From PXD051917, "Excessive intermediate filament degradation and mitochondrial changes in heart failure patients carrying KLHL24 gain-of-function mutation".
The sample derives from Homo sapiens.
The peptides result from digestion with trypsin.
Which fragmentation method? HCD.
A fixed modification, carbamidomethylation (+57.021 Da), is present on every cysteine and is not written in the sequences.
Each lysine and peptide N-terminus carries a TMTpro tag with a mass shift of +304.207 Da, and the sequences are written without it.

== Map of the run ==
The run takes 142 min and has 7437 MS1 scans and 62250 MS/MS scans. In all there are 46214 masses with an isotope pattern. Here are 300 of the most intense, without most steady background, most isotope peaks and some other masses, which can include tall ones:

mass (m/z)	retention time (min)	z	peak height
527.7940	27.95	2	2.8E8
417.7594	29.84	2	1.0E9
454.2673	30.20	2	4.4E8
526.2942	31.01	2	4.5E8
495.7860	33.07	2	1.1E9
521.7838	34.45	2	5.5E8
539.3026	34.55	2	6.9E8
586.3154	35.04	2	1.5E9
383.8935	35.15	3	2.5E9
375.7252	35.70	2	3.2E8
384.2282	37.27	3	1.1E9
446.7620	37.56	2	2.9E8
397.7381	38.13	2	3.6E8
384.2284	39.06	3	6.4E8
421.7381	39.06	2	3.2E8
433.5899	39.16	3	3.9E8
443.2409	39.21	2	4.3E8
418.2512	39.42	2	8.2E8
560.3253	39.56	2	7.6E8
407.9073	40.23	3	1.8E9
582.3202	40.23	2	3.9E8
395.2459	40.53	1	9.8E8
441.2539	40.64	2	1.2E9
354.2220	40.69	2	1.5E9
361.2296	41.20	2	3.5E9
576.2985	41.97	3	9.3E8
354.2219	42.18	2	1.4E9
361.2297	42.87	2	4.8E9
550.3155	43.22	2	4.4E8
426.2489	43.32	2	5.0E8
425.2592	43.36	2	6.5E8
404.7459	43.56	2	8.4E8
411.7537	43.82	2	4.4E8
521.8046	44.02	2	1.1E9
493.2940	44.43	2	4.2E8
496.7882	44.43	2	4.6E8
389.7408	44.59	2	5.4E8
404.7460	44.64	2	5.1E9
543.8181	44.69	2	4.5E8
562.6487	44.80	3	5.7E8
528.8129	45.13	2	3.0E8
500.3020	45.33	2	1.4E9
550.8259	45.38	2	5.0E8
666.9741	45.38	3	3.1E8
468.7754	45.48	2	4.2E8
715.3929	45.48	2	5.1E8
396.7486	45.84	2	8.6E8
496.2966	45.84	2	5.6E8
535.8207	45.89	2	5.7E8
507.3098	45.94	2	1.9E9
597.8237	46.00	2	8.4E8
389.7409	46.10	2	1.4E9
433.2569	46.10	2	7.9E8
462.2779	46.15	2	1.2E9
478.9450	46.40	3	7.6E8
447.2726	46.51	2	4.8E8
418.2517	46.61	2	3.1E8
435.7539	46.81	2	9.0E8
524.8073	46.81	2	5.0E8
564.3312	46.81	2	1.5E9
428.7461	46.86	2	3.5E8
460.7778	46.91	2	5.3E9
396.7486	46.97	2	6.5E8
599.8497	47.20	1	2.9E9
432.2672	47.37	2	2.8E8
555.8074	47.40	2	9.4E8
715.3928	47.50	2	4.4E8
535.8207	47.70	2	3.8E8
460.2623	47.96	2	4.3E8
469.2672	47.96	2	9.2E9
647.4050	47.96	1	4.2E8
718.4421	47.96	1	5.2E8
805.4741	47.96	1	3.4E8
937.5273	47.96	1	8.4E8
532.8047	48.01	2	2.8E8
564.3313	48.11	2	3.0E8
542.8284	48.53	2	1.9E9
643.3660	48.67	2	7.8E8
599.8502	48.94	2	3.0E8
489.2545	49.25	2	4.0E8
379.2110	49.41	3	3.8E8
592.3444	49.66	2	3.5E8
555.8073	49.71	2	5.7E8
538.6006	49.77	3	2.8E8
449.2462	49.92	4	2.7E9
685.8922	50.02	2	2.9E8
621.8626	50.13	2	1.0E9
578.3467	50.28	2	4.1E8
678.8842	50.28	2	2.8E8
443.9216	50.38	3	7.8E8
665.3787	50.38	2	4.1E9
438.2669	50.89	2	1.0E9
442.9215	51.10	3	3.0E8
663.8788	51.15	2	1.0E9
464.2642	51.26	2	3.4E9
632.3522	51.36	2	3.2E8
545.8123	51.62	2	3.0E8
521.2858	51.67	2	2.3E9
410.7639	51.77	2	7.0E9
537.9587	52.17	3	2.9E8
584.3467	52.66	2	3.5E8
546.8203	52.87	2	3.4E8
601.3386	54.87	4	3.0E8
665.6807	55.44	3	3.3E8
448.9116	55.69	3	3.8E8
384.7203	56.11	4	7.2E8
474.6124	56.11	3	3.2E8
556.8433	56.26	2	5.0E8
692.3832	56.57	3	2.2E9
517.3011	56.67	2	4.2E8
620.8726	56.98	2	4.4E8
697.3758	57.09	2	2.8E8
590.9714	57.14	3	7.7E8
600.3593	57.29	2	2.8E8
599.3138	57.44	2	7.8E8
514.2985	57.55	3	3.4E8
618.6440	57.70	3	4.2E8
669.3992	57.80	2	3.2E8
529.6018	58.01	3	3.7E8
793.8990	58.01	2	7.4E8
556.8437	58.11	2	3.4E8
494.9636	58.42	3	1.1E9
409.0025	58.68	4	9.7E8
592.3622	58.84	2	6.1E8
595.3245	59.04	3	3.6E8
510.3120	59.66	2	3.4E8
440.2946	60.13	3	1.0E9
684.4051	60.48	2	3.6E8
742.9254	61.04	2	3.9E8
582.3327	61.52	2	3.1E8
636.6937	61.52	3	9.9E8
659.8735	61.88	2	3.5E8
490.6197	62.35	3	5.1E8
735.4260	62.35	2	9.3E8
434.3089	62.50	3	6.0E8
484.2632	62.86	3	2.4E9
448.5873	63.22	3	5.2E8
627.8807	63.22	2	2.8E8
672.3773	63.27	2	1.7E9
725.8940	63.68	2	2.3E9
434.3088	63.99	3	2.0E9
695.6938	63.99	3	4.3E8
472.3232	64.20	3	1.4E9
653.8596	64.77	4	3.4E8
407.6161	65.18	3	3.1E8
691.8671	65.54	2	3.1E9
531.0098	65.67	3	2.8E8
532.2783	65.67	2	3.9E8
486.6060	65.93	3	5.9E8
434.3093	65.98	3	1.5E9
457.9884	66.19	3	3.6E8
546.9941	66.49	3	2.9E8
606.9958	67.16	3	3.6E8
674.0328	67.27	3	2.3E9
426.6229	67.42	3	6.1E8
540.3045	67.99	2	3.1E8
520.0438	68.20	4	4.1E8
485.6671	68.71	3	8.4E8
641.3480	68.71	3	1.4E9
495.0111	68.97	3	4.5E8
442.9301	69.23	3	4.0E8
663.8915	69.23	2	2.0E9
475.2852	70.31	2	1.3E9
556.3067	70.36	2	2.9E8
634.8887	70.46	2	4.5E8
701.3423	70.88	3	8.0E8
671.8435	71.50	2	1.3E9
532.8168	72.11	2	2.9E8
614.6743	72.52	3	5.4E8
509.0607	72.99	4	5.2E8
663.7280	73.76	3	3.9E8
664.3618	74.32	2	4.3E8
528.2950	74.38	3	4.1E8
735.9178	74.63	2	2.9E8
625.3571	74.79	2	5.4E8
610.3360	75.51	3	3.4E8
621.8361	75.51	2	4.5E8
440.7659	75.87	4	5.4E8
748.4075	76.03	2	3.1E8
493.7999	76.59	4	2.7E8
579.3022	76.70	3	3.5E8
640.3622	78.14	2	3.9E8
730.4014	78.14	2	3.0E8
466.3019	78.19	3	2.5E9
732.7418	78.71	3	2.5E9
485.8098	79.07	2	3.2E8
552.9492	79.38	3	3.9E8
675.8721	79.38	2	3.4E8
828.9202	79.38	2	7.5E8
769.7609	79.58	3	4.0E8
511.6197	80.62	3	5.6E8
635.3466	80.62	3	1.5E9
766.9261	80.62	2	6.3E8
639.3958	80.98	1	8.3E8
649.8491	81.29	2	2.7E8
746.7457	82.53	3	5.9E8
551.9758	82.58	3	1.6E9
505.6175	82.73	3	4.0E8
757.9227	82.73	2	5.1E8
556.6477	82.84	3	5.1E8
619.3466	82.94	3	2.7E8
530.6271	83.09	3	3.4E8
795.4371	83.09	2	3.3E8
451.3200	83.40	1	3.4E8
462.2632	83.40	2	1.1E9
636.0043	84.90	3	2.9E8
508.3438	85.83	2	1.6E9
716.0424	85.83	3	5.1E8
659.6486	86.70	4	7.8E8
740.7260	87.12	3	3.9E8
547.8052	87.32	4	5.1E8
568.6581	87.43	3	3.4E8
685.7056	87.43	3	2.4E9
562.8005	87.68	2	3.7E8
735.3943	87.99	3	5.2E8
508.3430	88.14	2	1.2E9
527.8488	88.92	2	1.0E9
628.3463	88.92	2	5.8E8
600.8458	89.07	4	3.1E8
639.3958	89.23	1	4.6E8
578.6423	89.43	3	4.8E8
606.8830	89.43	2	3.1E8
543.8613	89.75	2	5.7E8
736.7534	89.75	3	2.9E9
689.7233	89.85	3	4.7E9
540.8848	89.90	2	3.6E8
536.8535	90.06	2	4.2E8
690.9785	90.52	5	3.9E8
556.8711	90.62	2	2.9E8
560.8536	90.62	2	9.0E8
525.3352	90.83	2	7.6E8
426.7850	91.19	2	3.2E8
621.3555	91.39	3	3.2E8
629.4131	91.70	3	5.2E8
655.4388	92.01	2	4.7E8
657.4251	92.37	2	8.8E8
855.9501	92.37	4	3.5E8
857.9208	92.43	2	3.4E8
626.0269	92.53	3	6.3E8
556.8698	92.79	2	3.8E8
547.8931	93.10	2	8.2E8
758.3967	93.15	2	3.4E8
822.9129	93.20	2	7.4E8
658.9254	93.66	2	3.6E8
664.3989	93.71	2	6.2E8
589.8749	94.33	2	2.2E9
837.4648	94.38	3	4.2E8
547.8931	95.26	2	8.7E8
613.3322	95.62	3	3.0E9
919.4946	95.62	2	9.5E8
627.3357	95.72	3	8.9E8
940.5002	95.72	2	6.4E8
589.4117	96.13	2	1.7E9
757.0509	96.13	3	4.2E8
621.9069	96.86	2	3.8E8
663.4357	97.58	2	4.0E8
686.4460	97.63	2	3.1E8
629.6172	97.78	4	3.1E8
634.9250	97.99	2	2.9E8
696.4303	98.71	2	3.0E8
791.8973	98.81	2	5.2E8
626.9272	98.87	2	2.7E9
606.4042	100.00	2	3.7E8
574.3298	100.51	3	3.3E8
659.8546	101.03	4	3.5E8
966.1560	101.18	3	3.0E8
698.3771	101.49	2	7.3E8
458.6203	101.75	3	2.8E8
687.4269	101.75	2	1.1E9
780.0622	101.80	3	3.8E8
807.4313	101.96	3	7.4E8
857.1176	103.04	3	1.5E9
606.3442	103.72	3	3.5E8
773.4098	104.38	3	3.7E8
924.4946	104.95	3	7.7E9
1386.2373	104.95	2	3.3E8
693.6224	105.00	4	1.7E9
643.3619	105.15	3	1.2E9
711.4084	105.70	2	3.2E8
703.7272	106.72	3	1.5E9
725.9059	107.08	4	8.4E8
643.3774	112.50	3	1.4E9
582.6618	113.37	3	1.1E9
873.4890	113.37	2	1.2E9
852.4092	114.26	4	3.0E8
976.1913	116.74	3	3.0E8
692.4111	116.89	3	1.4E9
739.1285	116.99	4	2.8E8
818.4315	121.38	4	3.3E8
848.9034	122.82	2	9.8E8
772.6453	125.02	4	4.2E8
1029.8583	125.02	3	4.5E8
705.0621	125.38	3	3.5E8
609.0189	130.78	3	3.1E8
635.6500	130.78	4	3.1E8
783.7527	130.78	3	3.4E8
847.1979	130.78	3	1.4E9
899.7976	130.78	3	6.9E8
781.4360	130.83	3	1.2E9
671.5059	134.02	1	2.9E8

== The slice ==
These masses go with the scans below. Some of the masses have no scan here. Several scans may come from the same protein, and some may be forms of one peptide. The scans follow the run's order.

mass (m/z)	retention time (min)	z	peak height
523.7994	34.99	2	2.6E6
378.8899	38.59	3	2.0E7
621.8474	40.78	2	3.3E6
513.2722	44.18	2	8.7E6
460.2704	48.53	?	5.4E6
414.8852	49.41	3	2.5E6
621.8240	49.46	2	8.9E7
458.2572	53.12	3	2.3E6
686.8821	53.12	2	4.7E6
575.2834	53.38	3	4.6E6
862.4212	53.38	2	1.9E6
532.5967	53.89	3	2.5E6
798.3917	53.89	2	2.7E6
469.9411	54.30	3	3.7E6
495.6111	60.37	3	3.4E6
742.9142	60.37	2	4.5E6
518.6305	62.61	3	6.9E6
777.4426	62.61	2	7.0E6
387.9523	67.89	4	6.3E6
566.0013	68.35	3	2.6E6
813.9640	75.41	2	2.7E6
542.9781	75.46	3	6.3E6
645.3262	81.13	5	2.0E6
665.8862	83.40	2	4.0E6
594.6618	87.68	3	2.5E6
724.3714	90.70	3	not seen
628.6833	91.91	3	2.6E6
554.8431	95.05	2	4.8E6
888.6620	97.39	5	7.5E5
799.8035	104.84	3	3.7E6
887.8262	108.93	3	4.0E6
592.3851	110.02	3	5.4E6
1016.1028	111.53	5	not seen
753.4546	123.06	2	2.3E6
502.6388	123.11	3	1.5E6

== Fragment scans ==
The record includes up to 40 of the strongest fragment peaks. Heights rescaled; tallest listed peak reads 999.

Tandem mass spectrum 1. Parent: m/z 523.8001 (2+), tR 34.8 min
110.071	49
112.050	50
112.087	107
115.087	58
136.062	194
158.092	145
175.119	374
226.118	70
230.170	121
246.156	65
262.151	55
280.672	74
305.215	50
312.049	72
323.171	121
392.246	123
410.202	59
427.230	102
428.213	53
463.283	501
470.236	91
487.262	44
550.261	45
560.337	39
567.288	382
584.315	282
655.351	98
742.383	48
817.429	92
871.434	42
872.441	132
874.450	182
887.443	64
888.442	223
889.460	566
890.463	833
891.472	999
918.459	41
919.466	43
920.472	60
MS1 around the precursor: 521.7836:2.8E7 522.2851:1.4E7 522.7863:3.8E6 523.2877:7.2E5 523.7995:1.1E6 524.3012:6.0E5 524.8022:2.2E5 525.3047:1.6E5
Labelled peaks: 175.119 -> y1 | 262.151 -> y2 | 487.262 -> y4 | 584.315 -> y5 | 655.351 -> y6 | 392.246 -> b1 | 463.283 -> b2 | 560.337 -> b3 | 158.092 -> y1-NH3 | 470.236 -> y4-NH3 | 567.288 -> y5-NH3 | 323.171 -> PPQ internal | 410.202 -> PPQS internal | 112.087 -> immonium R-NH3 | 305.215 -> intact tag
Hits: {"SAPPQSR": "near certain"}

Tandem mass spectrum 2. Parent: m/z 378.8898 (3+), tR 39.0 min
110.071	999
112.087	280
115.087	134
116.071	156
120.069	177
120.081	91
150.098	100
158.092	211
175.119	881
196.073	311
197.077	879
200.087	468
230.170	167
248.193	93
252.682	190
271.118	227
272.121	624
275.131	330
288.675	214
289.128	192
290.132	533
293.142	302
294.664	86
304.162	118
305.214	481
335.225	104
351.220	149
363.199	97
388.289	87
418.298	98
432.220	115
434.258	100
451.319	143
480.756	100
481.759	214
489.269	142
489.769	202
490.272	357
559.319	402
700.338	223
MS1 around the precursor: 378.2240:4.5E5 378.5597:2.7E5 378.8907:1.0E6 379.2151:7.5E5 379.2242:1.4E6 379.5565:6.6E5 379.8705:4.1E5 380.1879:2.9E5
Labelled peaks: 175.119 -> y1 | 363.199 -> y3 | 559.319 -> y5 | 288.675 -> b2++ | 158.092 -> y1-NH3 | 112.087 -> immonium R-NH3 | 305.214 -> intact tag
Hits: {"RDPVSTR": "very likely"}

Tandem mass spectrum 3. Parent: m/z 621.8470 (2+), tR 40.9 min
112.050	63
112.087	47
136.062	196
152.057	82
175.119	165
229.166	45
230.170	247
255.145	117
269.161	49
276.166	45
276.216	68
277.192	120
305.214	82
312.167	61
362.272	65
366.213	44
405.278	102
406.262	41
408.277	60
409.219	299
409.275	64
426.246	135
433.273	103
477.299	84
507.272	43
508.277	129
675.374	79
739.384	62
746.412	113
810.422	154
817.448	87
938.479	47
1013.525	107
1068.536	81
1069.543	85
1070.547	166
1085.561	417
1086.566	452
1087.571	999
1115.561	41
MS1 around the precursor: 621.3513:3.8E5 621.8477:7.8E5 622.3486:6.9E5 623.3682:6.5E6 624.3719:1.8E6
Labelled peaks: 175.119 -> y1 | 426.246 -> y4 | 739.384 -> y9 | 810.422 -> y10 | 433.273 -> b1 | 675.374 -> b5 | 746.412 -> b6 | 817.448 -> b7 | 255.145 -> y2-NH3 | 312.167 -> y3-NH3 | 409.219 -> y4-NH3 | 405.278 -> a1 | 112.087 -> immonium R-NH3 | 305.214 -> intact tag
Hits: {"QAGGGAAPGPR": "near certain"}

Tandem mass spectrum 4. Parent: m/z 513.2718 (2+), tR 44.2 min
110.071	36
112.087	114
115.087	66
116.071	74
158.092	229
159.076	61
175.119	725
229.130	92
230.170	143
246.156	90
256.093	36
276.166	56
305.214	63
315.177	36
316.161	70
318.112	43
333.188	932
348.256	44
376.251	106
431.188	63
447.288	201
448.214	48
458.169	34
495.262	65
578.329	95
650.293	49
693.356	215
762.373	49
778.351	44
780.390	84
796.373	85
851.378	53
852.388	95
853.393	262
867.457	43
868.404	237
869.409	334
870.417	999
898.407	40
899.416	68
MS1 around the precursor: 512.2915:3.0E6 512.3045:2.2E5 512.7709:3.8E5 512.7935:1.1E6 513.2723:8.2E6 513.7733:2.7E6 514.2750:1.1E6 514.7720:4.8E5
Labelled peaks: 175.119 -> y1 | 246.156 -> y2 | 333.188 -> y3 | 448.214 -> y4 | 650.293 -> y6 | 376.251 -> b1 | 447.288 -> b2 | 578.329 -> b3 | 693.356 -> b4 | 780.390 -> b5 | 158.092 -> y1-NH3 | 229.130 -> y2-NH3 | 315.177 -> y3-H2O | 316.161 -> y3-NH3 | 431.188 -> y4-NH3 | 762.373 -> b5-H2O | 348.256 -> a1 | 159.076 -> SA internal | 318.112 -> AMD internal | 112.087 -> immonium R-NH3 | 305.214 -> intact tag
Hits: {"AAMDSAR": "near certain"}

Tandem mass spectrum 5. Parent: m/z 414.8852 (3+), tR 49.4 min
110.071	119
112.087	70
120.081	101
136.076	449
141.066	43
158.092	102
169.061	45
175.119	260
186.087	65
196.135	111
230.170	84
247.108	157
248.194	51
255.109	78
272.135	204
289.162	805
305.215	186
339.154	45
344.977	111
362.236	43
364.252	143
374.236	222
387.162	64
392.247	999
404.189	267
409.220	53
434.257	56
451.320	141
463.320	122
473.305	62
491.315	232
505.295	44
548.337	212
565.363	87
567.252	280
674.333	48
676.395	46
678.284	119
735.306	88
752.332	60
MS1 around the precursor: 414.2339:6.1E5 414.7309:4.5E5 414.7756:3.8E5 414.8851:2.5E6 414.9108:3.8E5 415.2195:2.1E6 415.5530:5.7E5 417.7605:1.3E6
Labelled peaks: 175.119 -> y1 | 289.162 -> y2 | 404.189 -> y3 | 567.252 -> y4 | 752.332 -> y6 | 392.247 -> b1 | 491.315 -> b2 | 548.337 -> b3 | 676.395 -> b4 | 158.092 -> y1-NH3 | 272.135 -> y2-NH3 | 387.162 -> y3-NH3 | 678.284 -> y5-NH3 | 339.154 -> y5-H2O++ | 735.306 -> y6-NH3 | 473.305 -> b2-H2O | 364.252 -> a1 | 463.320 -> a2 | 186.087 -> GQ internal | 112.087 -> immonium R-NH3 | 136.076 -> immonium Y | 305.215 -> intact tag
Hits: {"SVGQYDNR": "near certain"}

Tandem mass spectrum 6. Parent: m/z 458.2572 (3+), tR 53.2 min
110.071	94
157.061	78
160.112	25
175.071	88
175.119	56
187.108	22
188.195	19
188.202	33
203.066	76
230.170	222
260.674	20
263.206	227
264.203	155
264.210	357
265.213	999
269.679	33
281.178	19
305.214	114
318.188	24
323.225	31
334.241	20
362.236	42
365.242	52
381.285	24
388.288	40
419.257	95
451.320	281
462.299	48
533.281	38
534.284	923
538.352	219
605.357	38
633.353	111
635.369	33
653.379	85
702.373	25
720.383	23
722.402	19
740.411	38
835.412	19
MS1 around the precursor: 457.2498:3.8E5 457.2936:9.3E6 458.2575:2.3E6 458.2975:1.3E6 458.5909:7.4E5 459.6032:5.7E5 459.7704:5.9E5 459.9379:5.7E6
Labelled peaks: 451.320 -> y1 | 538.352 -> y2 | 269.679 -> y2++ | 653.379 -> y3 | 740.411 -> y4 | 362.236 -> b1 | 419.257 -> b2 | 534.284 -> b3 | 633.353 -> b4 | 720.383 -> b5 | 835.412 -> b6 | 260.674 -> y2-H2O++ | 635.369 -> y3-H2O | 318.188 -> y3-H2O++ | 722.402 -> y4-H2O | 702.373 -> b5-H2O | 334.241 -> a1 | 605.357 -> a4 | 175.071 -> SD-CO internal | 187.108 -> VS internal | 203.066 -> SD internal | 305.214 -> intact tag
Hits: {"GGDVSDSK": "near certain"}

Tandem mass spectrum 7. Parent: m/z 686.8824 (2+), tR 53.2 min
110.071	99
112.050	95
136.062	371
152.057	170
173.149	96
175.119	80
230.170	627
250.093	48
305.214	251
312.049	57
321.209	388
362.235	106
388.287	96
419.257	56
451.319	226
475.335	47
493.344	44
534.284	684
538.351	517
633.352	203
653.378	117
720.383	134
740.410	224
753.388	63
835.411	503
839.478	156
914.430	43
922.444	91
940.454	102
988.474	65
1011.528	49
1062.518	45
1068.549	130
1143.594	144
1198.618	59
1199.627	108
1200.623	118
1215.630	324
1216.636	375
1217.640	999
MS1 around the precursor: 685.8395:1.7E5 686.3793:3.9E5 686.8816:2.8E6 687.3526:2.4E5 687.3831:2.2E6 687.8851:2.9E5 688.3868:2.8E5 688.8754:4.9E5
Same neutral mass as scan 6, at another charge and at about the same time. Recurring here: that scan's b3, b4, b5, b6, y1, y2, y3 and y4.
Labelled peaks: 451.319 -> y1 | 538.351 -> y2 | 653.378 -> y3 | 740.410 -> y4 | 839.478 -> y5 | 1011.528 -> y7 | 362.235 -> b1 | 419.257 -> b2 | 534.284 -> b3 | 633.352 -> b4 | 720.383 -> b5 | 835.411 -> b6 | 922.444 -> b7 | 305.214 -> intact tag
Hits: {"GGDVSDSK": "near certain"}

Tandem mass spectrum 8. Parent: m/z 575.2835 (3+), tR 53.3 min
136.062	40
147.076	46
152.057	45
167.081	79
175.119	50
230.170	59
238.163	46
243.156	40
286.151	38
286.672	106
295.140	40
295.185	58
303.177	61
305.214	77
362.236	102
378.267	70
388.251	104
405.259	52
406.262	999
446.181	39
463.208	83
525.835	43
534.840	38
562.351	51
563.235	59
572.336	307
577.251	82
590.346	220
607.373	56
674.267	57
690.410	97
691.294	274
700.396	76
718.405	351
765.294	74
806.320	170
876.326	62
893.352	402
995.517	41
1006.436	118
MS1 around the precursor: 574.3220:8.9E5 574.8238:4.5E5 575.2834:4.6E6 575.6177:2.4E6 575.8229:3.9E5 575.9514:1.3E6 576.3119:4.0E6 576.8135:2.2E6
Labelled peaks: 147.076 -> y1 | 303.177 -> y2 | 463.208 -> y3 | 577.251 -> y4 | 691.294 -> y5 | 806.320 -> y6 | 893.352 -> y7 | 1006.436 -> y8 | 406.262 -> b1 | 590.346 -> b3 | 718.405 -> b4 | 286.151 -> y2-NH3 | 446.181 -> y3-NH3 | 674.267 -> y5-NH3 | 876.326 -> y7-NH3 | 572.336 -> b3-H2O | 700.396 -> b4-H2O | 378.267 -> a1 | 562.351 -> a3 | 690.410 -> a4 | 305.214 -> intact tag
Hits: {"TPSQLSDNNCRQ": "near certain"}

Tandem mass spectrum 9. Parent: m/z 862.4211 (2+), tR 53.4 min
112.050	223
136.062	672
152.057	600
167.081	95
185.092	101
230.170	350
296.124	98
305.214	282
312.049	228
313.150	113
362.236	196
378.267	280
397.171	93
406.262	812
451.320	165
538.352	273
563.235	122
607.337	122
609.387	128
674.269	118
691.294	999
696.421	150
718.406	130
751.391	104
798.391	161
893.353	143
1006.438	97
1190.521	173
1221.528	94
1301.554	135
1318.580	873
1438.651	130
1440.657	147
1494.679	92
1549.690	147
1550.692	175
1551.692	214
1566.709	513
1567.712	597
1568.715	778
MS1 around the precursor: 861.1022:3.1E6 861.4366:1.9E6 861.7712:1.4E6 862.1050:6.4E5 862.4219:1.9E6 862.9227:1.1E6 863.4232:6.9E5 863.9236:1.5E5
Same neutral mass as scan 8, at another charge and at about the same time. Shared peaks include that scan's b1, b4, y5, y7 and y8.
Labelled peaks: 691.294 -> y5 | 893.353 -> y7 | 1006.438 -> y8 | 1221.528 -> y10 | 1318.580 -> y11 | 406.262 -> b1 | 718.406 -> b4 | 674.269 -> y5-NH3 | 1301.554 -> y11-NH3 | 378.267 -> a1 | 313.150 -> PSQ internal | 305.214 -> intact tag
Hits: {"TPSQLSDNNCRQ": "very likely"}

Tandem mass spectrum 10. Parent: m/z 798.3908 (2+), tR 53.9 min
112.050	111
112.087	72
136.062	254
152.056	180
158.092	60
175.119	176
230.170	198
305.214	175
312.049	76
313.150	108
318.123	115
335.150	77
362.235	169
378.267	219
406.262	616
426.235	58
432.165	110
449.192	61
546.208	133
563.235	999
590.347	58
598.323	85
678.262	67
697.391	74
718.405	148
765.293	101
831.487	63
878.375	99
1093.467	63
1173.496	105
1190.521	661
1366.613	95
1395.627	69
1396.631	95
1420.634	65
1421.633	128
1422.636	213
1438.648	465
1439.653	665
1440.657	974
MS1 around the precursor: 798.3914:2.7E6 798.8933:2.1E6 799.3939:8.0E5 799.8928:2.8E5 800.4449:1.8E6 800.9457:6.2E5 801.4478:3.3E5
Relative to scan 9, the neutral mass is about 128.06 Da lighter. Recurring here: scan 9's b1 and b4. Shifted by that mass: scan 9's y5 to 563.235 (y4 here), y7 to 765.293 (y6 here), y8 to 878.375 (y7 here), y10 to 1093.467 (y9 here), y11 to 1190.521 (y10 here).
Labelled peaks: 175.119 -> y1 | 335.150 -> y2 | 449.192 -> y3 | 563.235 -> y4 | 678.262 -> y5 | 765.293 -> y6 | 878.375 -> y7 | 1093.467 -> y9 | 1190.521 -> y10 | 406.262 -> b1 | 590.347 -> b3 | 718.405 -> b4 | 831.487 -> b5 | 158.092 -> y1-NH3 | 318.123 -> y2-NH3 | 432.165 -> y3-NH3 | 546.208 -> y4-NH3 | 1173.496 -> y10-NH3 | 378.267 -> a1 | 313.150 -> PSQ internal | 426.235 -> PSQL internal | 112.087 -> immonium R-NH3 | 305.214 -> intact tag
Hits: {"TPSQLSDNNCR": "near certain"}

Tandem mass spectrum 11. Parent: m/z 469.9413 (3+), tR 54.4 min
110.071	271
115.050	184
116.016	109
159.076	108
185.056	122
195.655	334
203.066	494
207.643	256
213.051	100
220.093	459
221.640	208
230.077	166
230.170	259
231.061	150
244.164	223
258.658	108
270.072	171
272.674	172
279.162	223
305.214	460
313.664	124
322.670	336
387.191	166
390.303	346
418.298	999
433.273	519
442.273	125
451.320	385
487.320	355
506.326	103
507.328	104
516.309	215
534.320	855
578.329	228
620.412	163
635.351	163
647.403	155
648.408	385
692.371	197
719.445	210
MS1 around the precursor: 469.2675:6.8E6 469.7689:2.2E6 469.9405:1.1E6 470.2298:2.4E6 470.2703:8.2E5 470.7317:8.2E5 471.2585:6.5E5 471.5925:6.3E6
Labelled peaks: 451.320 -> y1 | 442.273 -> b1 | 221.640 -> b1++ | 322.670 -> b3++ | 387.191 -> b4++ | 313.664 -> b3-H2O++ | 110.071 -> immonium H | 305.214 -> intact tag
Hits: {"HSDEALK": "very likely"}

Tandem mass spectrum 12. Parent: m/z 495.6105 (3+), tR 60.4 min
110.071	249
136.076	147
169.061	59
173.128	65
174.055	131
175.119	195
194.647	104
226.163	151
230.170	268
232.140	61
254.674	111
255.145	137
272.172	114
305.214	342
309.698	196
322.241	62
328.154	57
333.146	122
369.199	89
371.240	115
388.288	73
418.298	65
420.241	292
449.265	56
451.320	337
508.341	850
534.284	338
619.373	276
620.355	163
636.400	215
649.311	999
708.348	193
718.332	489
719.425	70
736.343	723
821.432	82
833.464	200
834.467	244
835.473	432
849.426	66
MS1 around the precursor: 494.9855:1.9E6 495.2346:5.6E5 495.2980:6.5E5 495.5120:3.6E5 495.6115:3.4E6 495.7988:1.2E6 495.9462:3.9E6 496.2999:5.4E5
Labelled peaks: 451.320 -> y1 | 226.163 -> y1++ | 508.341 -> y2 | 254.674 -> y2++ | 636.400 -> y3 | 420.241 -> b1 | 534.284 -> b2 | 649.311 -> b3 | 736.343 -> b4 | 849.426 -> b5 | 619.373 -> y3-NH3 | 718.332 -> b4-H2O | 708.348 -> a4 | 821.432 -> a5 | 305.214 -> intact tag
Hits: {"DNDSLQGK": "near certain"}

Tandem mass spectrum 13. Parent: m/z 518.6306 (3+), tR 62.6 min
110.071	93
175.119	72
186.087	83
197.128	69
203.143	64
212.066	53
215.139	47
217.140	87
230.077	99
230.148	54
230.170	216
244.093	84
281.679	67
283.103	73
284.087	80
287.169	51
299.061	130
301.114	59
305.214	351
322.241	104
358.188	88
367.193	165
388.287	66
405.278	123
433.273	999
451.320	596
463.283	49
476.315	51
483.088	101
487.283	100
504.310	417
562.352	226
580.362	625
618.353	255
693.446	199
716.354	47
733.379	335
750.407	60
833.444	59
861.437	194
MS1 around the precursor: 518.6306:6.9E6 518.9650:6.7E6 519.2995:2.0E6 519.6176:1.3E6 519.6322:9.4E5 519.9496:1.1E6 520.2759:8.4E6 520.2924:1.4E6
Labelled peaks: 451.320 -> y1 | 580.362 -> y2 | 693.446 -> y3 | 433.273 -> b1 | 504.310 -> b2 | 618.353 -> b3 | 733.379 -> b4 | 861.437 -> b5 | 562.352 -> y2-H2O | 281.679 -> y2-H2O++ | 487.283 -> b2-NH3 | 716.354 -> b4-NH3 | 405.278 -> a1 | 476.315 -> a2 | 833.444 -> a5 | 186.087 -> AN internal | 230.077 -> ND internal | 244.093 -> DQ internal | 301.114 -> AND internal | 305.214 -> intact tag
Hits: {"QANDQLEK": "near certain"}

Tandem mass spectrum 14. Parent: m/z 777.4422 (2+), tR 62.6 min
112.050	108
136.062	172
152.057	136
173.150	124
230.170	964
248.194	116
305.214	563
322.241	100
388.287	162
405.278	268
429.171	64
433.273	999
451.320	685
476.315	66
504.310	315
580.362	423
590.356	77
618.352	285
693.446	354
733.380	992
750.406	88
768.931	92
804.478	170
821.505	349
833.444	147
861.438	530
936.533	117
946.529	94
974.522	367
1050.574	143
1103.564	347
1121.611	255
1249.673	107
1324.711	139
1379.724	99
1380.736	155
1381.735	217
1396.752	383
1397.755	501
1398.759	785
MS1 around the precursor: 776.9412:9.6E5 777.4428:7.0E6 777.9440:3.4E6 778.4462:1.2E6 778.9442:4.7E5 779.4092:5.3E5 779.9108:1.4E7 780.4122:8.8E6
The same neutral mass as scan 13, at another charge and at about the same time. The peaks in common include scan 13's b1, b2, b3, b4, b5, y1, y2 and y3.
Labelled peaks: 451.320 -> y1 | 580.362 -> y2 | 693.446 -> y3 | 821.505 -> y4 | 936.533 -> y5 | 1050.574 -> y6 | 1121.611 -> y7 | 433.273 -> b1 | 504.310 -> b2 | 618.352 -> b3 | 733.380 -> b4 | 861.438 -> b5 | 974.522 -> b6 | 1103.564 -> b7 | 804.478 -> y4-NH3 | 405.278 -> a1 | 476.315 -> a2 | 590.356 -> a3 | 833.444 -> a5 | 946.529 -> a6 | 768.931 -> precursor-NH3++ | 429.171 -> ANDQ internal | 305.214 -> intact tag
Hits: {"QANDQLEK": "near certain"}

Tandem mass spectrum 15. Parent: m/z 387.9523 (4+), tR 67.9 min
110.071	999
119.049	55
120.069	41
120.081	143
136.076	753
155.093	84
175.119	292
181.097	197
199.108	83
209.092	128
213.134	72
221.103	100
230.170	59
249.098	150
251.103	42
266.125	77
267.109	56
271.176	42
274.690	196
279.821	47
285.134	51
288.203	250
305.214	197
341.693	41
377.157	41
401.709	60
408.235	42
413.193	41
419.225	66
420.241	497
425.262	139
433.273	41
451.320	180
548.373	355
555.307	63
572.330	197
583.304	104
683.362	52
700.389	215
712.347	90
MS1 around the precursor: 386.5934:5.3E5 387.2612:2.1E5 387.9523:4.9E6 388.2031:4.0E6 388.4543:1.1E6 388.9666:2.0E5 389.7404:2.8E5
Labelled peaks: 175.119 -> y1 | 288.203 -> y2 | 425.262 -> y3 | 213.134 -> y3++ | 572.330 -> y4 | 700.389 -> y5 | 419.225 -> y6++ | 279.821 -> y6+++ | 420.241 -> b1 | 583.304 -> b2 | 712.347 -> b3 | 271.176 -> y2-NH3 | 408.235 -> y3-NH3 | 683.362 -> y5-NH3 | 555.307 -> a2 | 249.098 -> EH-H2O internal | 266.125 -> HQ internal | 267.109 -> EH internal | 285.134 -> FH internal | 413.193 -> HQF internal | 110.071 -> immonium H | 120.081 -> immonium F | 136.076 -> immonium Y | 305.214 -> intact tag
Hits: {"DYEHQFHLR": "near certain"}

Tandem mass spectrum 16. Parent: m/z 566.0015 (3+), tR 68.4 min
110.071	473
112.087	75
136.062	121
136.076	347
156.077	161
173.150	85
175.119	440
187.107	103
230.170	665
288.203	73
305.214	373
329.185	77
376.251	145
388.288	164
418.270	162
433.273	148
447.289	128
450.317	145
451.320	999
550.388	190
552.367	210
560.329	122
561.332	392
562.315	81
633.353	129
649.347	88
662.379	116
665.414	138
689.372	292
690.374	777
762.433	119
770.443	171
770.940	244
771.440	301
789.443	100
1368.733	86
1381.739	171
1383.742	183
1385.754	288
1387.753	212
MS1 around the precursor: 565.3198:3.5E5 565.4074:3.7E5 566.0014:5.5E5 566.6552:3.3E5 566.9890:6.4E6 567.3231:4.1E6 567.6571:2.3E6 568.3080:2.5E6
Labelled peaks: 175.119 -> y1 | 418.270 -> y4++ | 433.273 -> b1 | 562.315 -> b2 | 633.353 -> b3 | 560.329 -> precursor-NH3+++ | 112.087 -> immonium R-NH3 | 305.214 -> intact tag
Hits: {"QEAIDEVKR": "very likely"}
Probably co-isolated: AANEVSSADVK/3 at m/z 566.99, with 447.289 -> b2 | 451.320 -> y1 | 550.388 -> y2 | 561.332 -> b3 | 665.414 -> y3 | 690.374 -> b4 | 789.443 -> b5

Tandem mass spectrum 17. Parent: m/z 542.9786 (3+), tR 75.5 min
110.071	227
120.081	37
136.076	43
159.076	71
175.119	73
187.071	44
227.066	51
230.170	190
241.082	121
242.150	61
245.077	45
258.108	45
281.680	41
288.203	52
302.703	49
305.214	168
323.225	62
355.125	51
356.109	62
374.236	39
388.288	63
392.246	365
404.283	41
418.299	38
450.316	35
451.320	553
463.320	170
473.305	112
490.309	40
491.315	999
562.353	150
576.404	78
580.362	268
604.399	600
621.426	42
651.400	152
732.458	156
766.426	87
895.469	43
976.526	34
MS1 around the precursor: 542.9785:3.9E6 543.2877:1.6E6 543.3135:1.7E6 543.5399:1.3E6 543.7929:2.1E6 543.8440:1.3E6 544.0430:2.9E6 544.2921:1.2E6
Labelled peaks: 451.320 -> y1 | 580.362 -> y2 | 651.400 -> y3 | 766.426 -> y4 | 895.469 -> y5 | 392.246 -> b1 | 491.315 -> b2 | 604.399 -> b3 | 732.458 -> b4 | 976.526 -> b6 | 562.353 -> y2-H2O | 281.680 -> y2-H2O++ | 473.305 -> b2-H2O | 463.320 -> a2 | 576.404 -> a3 | 159.076 -> DA-CO internal | 187.071 -> DA internal | 227.066 -> ED-H2O internal | 242.150 -> LQ internal | 245.077 -> ED internal | 258.108 -> QE internal | 305.214 -> intact tag
Hits: {"SVLQEDAEK": "near certain"}

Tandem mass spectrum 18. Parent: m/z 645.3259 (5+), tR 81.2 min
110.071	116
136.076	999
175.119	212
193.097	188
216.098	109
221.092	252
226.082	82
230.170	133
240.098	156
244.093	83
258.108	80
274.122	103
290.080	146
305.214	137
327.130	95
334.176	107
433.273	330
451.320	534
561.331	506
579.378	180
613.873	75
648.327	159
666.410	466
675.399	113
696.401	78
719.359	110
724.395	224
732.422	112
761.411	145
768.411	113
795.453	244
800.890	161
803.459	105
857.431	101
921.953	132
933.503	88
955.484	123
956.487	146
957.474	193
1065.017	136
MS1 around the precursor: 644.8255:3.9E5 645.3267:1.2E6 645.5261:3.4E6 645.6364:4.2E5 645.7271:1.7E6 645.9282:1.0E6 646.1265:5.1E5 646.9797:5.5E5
Labelled peaks: 175.119 -> y1 | 768.411 -> y7 | 719.359 -> y12++ | 800.890 -> y13++ | 857.431 -> y14++ | 921.953 -> y15++ | 957.474 -> y16++ | 1065.017 -> y18++ | 433.273 -> b1 | 561.331 -> b2 | 724.395 -> b3 | 696.401 -> a3 | 216.098 -> QS internal | 240.098 -> EQ-H2O internal | 258.108 -> EQ internal | 110.071 -> immonium H | 136.076 -> immonium Y | 305.214 -> intact tag
Hits: {"QQYIEQSQAEIYHNRFDAVQSAHR": "very likely"}

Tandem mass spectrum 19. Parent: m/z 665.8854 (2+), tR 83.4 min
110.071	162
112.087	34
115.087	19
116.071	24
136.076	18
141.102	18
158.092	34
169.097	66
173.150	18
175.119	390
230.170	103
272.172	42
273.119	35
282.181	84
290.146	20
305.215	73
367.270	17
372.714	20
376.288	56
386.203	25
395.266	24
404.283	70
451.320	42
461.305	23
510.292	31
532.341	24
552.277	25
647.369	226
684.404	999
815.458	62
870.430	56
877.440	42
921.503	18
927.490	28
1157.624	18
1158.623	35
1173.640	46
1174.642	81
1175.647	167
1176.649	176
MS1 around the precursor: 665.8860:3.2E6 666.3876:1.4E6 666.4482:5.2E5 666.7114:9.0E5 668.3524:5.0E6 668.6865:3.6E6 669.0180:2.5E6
Labelled peaks: 175.119 -> y1 | 290.146 -> y2 | 684.404 -> y6 | 927.490 -> y9 | 404.283 -> b1 | 461.305 -> b2 | 532.341 -> b3 | 647.369 -> b4 | 815.458 -> b6 | 158.092 -> y1-NH3 | 273.119 -> y2-NH3 | 386.203 -> y3-NH3 | 376.288 -> a1 | 141.102 -> PA-CO internal | 169.097 -> PA internal | 282.181 -> PAL internal | 395.266 -> PALL internal | 510.292 -> PALLD internal | 112.087 -> immonium R-NH3 | 305.215 -> intact tag
Hits: {"VGADPALLDR": "near certain"}

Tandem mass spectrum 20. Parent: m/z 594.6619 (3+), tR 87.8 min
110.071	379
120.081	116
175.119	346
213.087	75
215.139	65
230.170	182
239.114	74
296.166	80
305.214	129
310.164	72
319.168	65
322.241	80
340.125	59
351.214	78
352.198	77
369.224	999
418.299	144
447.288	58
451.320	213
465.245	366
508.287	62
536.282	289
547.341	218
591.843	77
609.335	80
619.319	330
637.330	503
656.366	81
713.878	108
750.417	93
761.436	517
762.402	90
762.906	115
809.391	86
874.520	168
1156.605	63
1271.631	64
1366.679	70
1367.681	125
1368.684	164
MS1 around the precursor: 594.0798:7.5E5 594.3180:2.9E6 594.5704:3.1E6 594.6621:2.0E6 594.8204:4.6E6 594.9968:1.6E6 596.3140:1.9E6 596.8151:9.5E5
Labelled peaks: 175.119 -> y1 | 369.224 -> y3 | 809.391 -> y7 | 418.299 -> b1 | 547.341 -> b2 | 761.436 -> b4 | 874.520 -> b5 | 351.214 -> y3-H2O | 352.198 -> y3-NH3 | 213.087 -> DP internal | 239.114 -> TH internal | 340.125 -> HSD internal | 110.071 -> immonium H | 305.214 -> intact tag
Hits: {"IEVDLVTHSDPPR": "near certain"}

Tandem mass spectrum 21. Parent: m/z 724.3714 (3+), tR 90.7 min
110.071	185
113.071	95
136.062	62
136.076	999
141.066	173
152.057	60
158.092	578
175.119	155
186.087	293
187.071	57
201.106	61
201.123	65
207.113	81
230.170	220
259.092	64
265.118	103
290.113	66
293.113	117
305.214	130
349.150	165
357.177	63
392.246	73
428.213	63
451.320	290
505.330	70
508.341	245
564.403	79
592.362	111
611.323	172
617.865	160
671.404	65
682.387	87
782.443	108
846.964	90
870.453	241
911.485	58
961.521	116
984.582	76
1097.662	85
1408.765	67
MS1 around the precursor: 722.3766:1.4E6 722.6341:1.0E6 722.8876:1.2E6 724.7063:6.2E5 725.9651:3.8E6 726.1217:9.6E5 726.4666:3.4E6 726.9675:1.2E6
Labelled peaks: 451.320 -> y1 | 508.341 -> y2 | 671.404 -> y3 | 392.246 -> b1 | 505.330 -> b2 | 592.362 -> b3 | 870.453 -> b5 | 136.076 -> immonium Y | 305.214 -> intact tag
Hits: {"SISYDLDGEESYGK": "near certain"}

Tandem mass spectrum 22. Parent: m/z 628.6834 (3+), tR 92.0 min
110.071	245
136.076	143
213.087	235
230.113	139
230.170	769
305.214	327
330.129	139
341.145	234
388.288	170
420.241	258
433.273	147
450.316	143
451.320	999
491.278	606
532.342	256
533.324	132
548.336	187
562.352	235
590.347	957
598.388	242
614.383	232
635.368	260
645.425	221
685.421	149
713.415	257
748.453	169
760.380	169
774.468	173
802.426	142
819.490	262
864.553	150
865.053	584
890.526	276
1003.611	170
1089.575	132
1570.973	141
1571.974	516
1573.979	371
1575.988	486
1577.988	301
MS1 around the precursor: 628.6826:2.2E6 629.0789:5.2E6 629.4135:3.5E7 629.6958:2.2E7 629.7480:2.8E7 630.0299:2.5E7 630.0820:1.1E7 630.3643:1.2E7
Labelled peaks: 451.320 -> y1 | 598.388 -> y2 | 713.415 -> y3 | 420.241 -> b1 | 491.278 -> b2 | 590.347 -> b3 | 802.426 -> b5 | 562.352 -> a3 | 341.145 -> PDQ internal | 305.214 -> intact tag
Hits: {"DAVPDQQLDFK": "near certain"}
Probably co-isolated: SGVSLAALKK/3 at m/z 629.41, with 548.336 -> b3 | 635.368 -> b4 | 748.453 -> b5 | 819.490 -> b6 | 890.526 -> b7 | 1003.611 -> b8

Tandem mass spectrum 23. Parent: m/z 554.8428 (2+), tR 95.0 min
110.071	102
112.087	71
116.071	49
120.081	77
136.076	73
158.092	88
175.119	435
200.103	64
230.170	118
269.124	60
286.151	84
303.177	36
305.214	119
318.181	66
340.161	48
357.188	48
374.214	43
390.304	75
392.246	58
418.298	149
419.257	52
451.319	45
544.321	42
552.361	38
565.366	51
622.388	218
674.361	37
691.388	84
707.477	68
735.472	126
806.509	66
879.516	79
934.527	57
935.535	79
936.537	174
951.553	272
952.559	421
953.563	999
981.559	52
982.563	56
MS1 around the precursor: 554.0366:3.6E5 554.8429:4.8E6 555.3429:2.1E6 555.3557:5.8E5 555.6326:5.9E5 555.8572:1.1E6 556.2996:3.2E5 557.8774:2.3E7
Labelled peaks: 175.119 -> y1 | 303.177 -> y2 | 374.214 -> y3 | 544.321 -> y5 | 691.388 -> y6 | 418.298 -> b1 | 565.366 -> b2 | 622.388 -> b3 | 735.472 -> b4 | 806.509 -> b5 | 158.092 -> y1-NH3 | 286.151 -> y2-NH3 | 357.188 -> y3-NH3 | 674.361 -> y6-NH3 | 390.304 -> a1 | 707.477 -> a4 | 318.181 -> FGL internal | 112.087 -> immonium R-NH3 | 120.081 -> immonium F | 305.214 -> intact tag
Hits: {"LFGLAQR": "near certain"}

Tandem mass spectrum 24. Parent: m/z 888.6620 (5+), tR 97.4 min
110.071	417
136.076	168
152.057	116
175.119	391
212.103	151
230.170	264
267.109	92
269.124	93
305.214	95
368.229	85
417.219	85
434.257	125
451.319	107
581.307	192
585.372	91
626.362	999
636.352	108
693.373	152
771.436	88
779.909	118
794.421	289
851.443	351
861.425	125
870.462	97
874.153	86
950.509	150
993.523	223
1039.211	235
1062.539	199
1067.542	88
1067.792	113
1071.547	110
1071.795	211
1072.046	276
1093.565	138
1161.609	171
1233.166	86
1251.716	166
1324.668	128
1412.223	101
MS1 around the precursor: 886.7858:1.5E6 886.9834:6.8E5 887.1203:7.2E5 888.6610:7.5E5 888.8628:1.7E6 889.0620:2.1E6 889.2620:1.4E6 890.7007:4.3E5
Labelled peaks: 175.119 -> y1 | 585.372 -> y5 | 771.436 -> y7 | 1251.716 -> y12 | 626.362 -> y12++ | 870.462 -> y16++ | 874.153 -> y21+++ | 950.509 -> y23+++ | 993.523 -> y24+++ | 1039.211 -> y25+++ | 1093.565 -> y26+++ | 434.257 -> b1 | 636.352 -> b3 | 693.373 -> b4 | 794.421 -> b5 | 851.443 -> b6 | 1062.539 -> b8 | 1161.609 -> b9 | 1324.668 -> b10 | 368.229 -> y3-NH3 | 212.103 -> PN internal | 267.109 -> HE internal | 269.124 -> GPN internal | 110.071 -> immonium H | 136.076 -> immonium Y | 305.214 -> intact tag
Hits: {"ETTGTGPNVYHENDTIAKYEIMDGAPVRGESIPIR": "very likely"}

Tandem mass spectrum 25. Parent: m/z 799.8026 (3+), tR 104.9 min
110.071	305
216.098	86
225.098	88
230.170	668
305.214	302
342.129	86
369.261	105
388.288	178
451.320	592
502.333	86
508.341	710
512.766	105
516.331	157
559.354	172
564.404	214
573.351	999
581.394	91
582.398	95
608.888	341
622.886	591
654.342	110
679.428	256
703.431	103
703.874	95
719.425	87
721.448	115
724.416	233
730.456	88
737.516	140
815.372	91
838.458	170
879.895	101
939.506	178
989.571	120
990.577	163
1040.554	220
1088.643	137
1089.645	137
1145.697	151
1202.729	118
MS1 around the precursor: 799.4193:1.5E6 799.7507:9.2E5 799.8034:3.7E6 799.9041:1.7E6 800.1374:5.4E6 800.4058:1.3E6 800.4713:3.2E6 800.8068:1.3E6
Labelled peaks: 451.320 -> y1 | 508.341 -> y2 | 724.416 -> y4 | 838.458 -> y5 | 939.506 -> y6 | 1040.554 -> y7 | 737.516 -> b1 | 369.261 -> b1++ | 516.331 -> b3++ | 1145.697 -> b4 | 573.351 -> b4++ | 622.886 -> b5++ | 679.428 -> b6++ | 216.098 -> TN internal | 305.214 -> intact tag
Hits: {"KFFNVLTTNTDGK": "near certain"}

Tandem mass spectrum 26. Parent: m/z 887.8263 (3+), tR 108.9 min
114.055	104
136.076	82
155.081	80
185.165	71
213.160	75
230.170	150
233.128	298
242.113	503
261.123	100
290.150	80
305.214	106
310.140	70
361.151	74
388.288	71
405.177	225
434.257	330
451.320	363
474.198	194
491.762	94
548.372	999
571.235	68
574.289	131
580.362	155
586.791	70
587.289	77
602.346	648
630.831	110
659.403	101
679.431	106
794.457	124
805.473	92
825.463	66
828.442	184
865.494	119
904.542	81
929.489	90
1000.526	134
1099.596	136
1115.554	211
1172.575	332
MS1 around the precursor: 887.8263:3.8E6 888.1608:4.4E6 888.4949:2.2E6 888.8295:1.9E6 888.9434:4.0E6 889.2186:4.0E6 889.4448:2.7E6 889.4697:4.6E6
Labelled peaks: 451.320 -> y1 | 548.372 -> y2 | 805.473 -> y4 | 904.542 -> y5 | 434.257 -> b1 | 602.346 -> b3 | 828.442 -> b5 | 929.489 -> b6 | 1000.526 -> b7 | 1115.554 -> b8 | 1172.575 -> b9 | 659.403 -> y3-NH3 | 155.081 -> GP internal | 185.165 -> LV-CO internal | 213.160 -> LV internal | 233.128 -> PY-CO internal | 261.123 -> PY internal | 571.235 -> PETADG internal | 136.076 -> immonium Y | 305.214 -> intact tag
Hits: {"EPAPETADGPYLVIVEQPK": "near certain"}

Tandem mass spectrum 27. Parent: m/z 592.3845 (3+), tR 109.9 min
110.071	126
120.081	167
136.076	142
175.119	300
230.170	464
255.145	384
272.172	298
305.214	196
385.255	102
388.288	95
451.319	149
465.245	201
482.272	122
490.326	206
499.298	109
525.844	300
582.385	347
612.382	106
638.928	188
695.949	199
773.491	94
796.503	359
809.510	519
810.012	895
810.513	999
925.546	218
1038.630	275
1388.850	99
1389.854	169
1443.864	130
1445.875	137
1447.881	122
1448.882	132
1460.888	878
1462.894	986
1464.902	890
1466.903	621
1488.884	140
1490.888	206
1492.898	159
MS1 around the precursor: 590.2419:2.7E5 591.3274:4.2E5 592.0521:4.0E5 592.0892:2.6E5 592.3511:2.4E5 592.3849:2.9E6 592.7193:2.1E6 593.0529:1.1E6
Labelled peaks: 175.119 -> y1 | 272.172 -> y2 | 385.255 -> y3 | 499.298 -> y4 | 612.382 -> y5 | 796.503 -> y7 | 925.546 -> y8 | 1038.630 -> y9 | 490.326 -> b3++ | 525.844 -> b4++ | 582.385 -> b5++ | 638.928 -> b6++ | 695.949 -> b7++ | 255.145 -> y2-NH3 | 482.272 -> y4-NH3 | 305.214 -> intact tag
Hits: {"KIEALLNLPR": "near certain"}

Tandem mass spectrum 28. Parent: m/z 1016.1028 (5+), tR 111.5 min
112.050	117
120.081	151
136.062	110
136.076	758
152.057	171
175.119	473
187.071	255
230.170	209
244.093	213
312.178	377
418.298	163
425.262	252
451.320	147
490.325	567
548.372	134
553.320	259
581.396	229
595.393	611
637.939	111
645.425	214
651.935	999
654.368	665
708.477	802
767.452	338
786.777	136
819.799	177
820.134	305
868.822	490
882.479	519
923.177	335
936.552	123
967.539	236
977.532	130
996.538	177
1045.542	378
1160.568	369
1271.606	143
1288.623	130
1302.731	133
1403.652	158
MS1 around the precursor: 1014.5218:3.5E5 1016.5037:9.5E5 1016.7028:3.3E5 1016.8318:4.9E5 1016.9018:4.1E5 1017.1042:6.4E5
Labelled peaks: -
Hits: none found

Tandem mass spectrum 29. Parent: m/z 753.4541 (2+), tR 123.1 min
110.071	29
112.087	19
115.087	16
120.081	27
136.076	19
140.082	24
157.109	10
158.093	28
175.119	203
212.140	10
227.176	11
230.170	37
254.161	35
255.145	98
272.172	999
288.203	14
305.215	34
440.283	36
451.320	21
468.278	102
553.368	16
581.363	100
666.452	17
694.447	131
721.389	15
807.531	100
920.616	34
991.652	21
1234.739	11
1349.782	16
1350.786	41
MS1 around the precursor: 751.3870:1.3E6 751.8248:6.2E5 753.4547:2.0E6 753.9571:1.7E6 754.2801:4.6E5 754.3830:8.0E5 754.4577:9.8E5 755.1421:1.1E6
Labelled peaks: 175.119 -> y1 | 272.172 -> y2 | 468.278 -> b1 | 581.363 -> b2 | 694.447 -> b3 | 807.531 -> b4 | 920.616 -> b5 | 991.652 -> b6 | 1234.739 -> b9 | 157.109 -> y1-H2O | 158.093 -> y1-NH3 | 254.161 -> y2-H2O | 255.145 -> y2-NH3 | 440.283 -> a1 | 553.368 -> a2 | 666.452 -> a3 | 227.176 -> LL internal | 112.087 -> immonium R-NH3 | 136.076 -> immonium Y | 305.215 -> intact tag
Hits: {"YLLLLAAGDPR": "near certain"}

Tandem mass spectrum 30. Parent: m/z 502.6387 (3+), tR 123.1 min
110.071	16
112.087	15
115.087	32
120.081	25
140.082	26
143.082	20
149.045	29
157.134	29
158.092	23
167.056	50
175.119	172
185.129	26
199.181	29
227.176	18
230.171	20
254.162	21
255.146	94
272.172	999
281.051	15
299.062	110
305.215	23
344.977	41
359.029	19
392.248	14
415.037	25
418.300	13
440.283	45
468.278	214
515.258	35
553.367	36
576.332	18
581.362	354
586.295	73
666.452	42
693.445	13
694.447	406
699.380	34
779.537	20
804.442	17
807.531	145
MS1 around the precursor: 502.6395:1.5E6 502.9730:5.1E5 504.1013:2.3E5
The same neutral mass as scan 29, in a different charge state and at about the same time. Shared peaks include scan 29's b1, b2, b3, b4, y1 and y2.
Labelled peaks: 175.119 -> y1 | 272.172 -> y2 | 515.258 -> y5 | 586.295 -> y6 | 699.380 -> y7 | 468.278 -> b1 | 581.362 -> b2 | 694.447 -> b3 | 807.531 -> b4 | 158.092 -> y1-NH3 | 254.162 -> y2-H2O | 255.146 -> y2-NH3 | 440.283 -> a1 | 553.367 -> a2 | 666.452 -> a3 | 779.537 -> a4 | 115.087 -> AA-CO internal | 143.082 -> AA internal | 157.134 -> LA-CO internal | 185.129 -> LA internal | 199.181 -> LL-CO internal | 227.176 -> LL internal | 112.087 -> immonium R-NH3 | 305.215 -> intact tag
Hits: {"YLLLLAAGDPR": "near certain"}

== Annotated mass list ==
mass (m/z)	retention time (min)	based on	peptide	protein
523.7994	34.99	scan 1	SAPPQSR	FAM234A
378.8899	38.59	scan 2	RDPVSTR	ECPAS
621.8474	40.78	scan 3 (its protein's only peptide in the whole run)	QAGGGAAPGPR	MIB2 (rests on one peptide)
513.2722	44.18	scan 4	AAMDSAR	ECPAS
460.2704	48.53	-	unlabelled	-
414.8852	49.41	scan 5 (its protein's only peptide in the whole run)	SVGQYDNR	PRKAR2A (rests on one peptide)
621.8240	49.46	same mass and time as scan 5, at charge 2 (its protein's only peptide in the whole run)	SVGQYDNR	PRKAR2A (rests on one peptide)
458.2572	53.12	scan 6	GGDVSDSK	NFKB2
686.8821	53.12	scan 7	GGDVSDSK	NFKB2
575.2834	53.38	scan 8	TPSQLSDNNCRQ	VPS26B
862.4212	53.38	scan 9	TPSQLSDNNCRQ	VPS26B
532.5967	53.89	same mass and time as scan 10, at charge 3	TPSQLSDNNCR	VPS26B
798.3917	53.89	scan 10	TPSQLSDNNCR	VPS26B
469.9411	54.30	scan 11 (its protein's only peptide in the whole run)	HSDEALK	TSPAN31 (rests on one peptide)
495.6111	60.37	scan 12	DNDSLQGK	RABEP1
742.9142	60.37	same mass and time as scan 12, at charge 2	DNDSLQGK	RABEP1
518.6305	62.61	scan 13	QANDQLEK	RABEP1
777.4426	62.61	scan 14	QANDQLEK	RABEP1
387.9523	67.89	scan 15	DYEHQFHLR	RABEP1
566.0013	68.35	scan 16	QEAIDEVKR	RABEP1
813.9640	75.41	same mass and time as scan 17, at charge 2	SVLQEDAEK	RABEP1
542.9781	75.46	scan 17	SVLQEDAEK	RABEP1
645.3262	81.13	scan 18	QQYIEQSQAEIYHNRFDAVQSAHR	TIMMDC1
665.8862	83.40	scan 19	VGADPALLDR	NFKB2
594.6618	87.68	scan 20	IEVDLVTHSDPPR	NFKB2
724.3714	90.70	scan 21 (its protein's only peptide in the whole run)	SISYDLDGEESYGK	FIBIN (rests on one peptide)
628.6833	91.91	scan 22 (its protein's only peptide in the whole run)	DAVPDQQLDFK	DHX57 (rests on one peptide)
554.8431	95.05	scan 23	LFGLAQR	NFKB2
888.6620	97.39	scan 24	ETTGTGPNVYHENDTIAKYEIMDGAPVRGESIPIR	VPS26B
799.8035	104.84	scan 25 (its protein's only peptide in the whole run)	KFFNVLTTNTDGK	GGH (rests on one peptide)
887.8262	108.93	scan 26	EPAPETADGPYLVIVEQPK	NFKB2
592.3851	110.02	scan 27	KIEALLNLPR	TIMMDC1
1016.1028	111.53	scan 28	unlabelled	-
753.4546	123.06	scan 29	YLLLLAAGDPR	ECPAS
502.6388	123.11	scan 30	YLLLLAAGDPR	ECPAS

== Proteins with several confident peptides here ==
- Scans 2, 4, 29 and 30: 3 peptides of Proteasome adapter and scaffold protein ECM29 (ECPAS, Q5VYK3). These scans cover residues 326-332, 517-527 and 1325-1331 of its 1845 residues.
- Scans 6, 7, 19, 20, 23 and 26: 5 peptides of Nuclear factor NF-kappa-B p100 subunit (NFKB2, Q00653). These scans cover residues 29-47, 91-103, 314-321, 450-456 and 549-558 of its 900 residues.
- Scans 8, 9, 10 and 24: 3 peptides of Vacuolar protein sorting-associated protein 26B (VPS26B, Q4G0F5). These scans cover residues 213-247 and 325-336 of its 336 residues.
- Scans 12, 13, 14, 15, 16 and 17: 5 peptides of Rab GTPase-binding effector protein 1 (RABEP1, Q15276). These scans cover residues 100-108, 127-135, 246-254, 566-573 and 648-655 of its 862 residues.
- Scans 18 and 27: 2 peptides of Complex I assembly factor TIMMDC1, mitochondrial (TIMMDC1, Q9NPL8). These scans cover residues 102-125 and 265-274 of its 285 residues.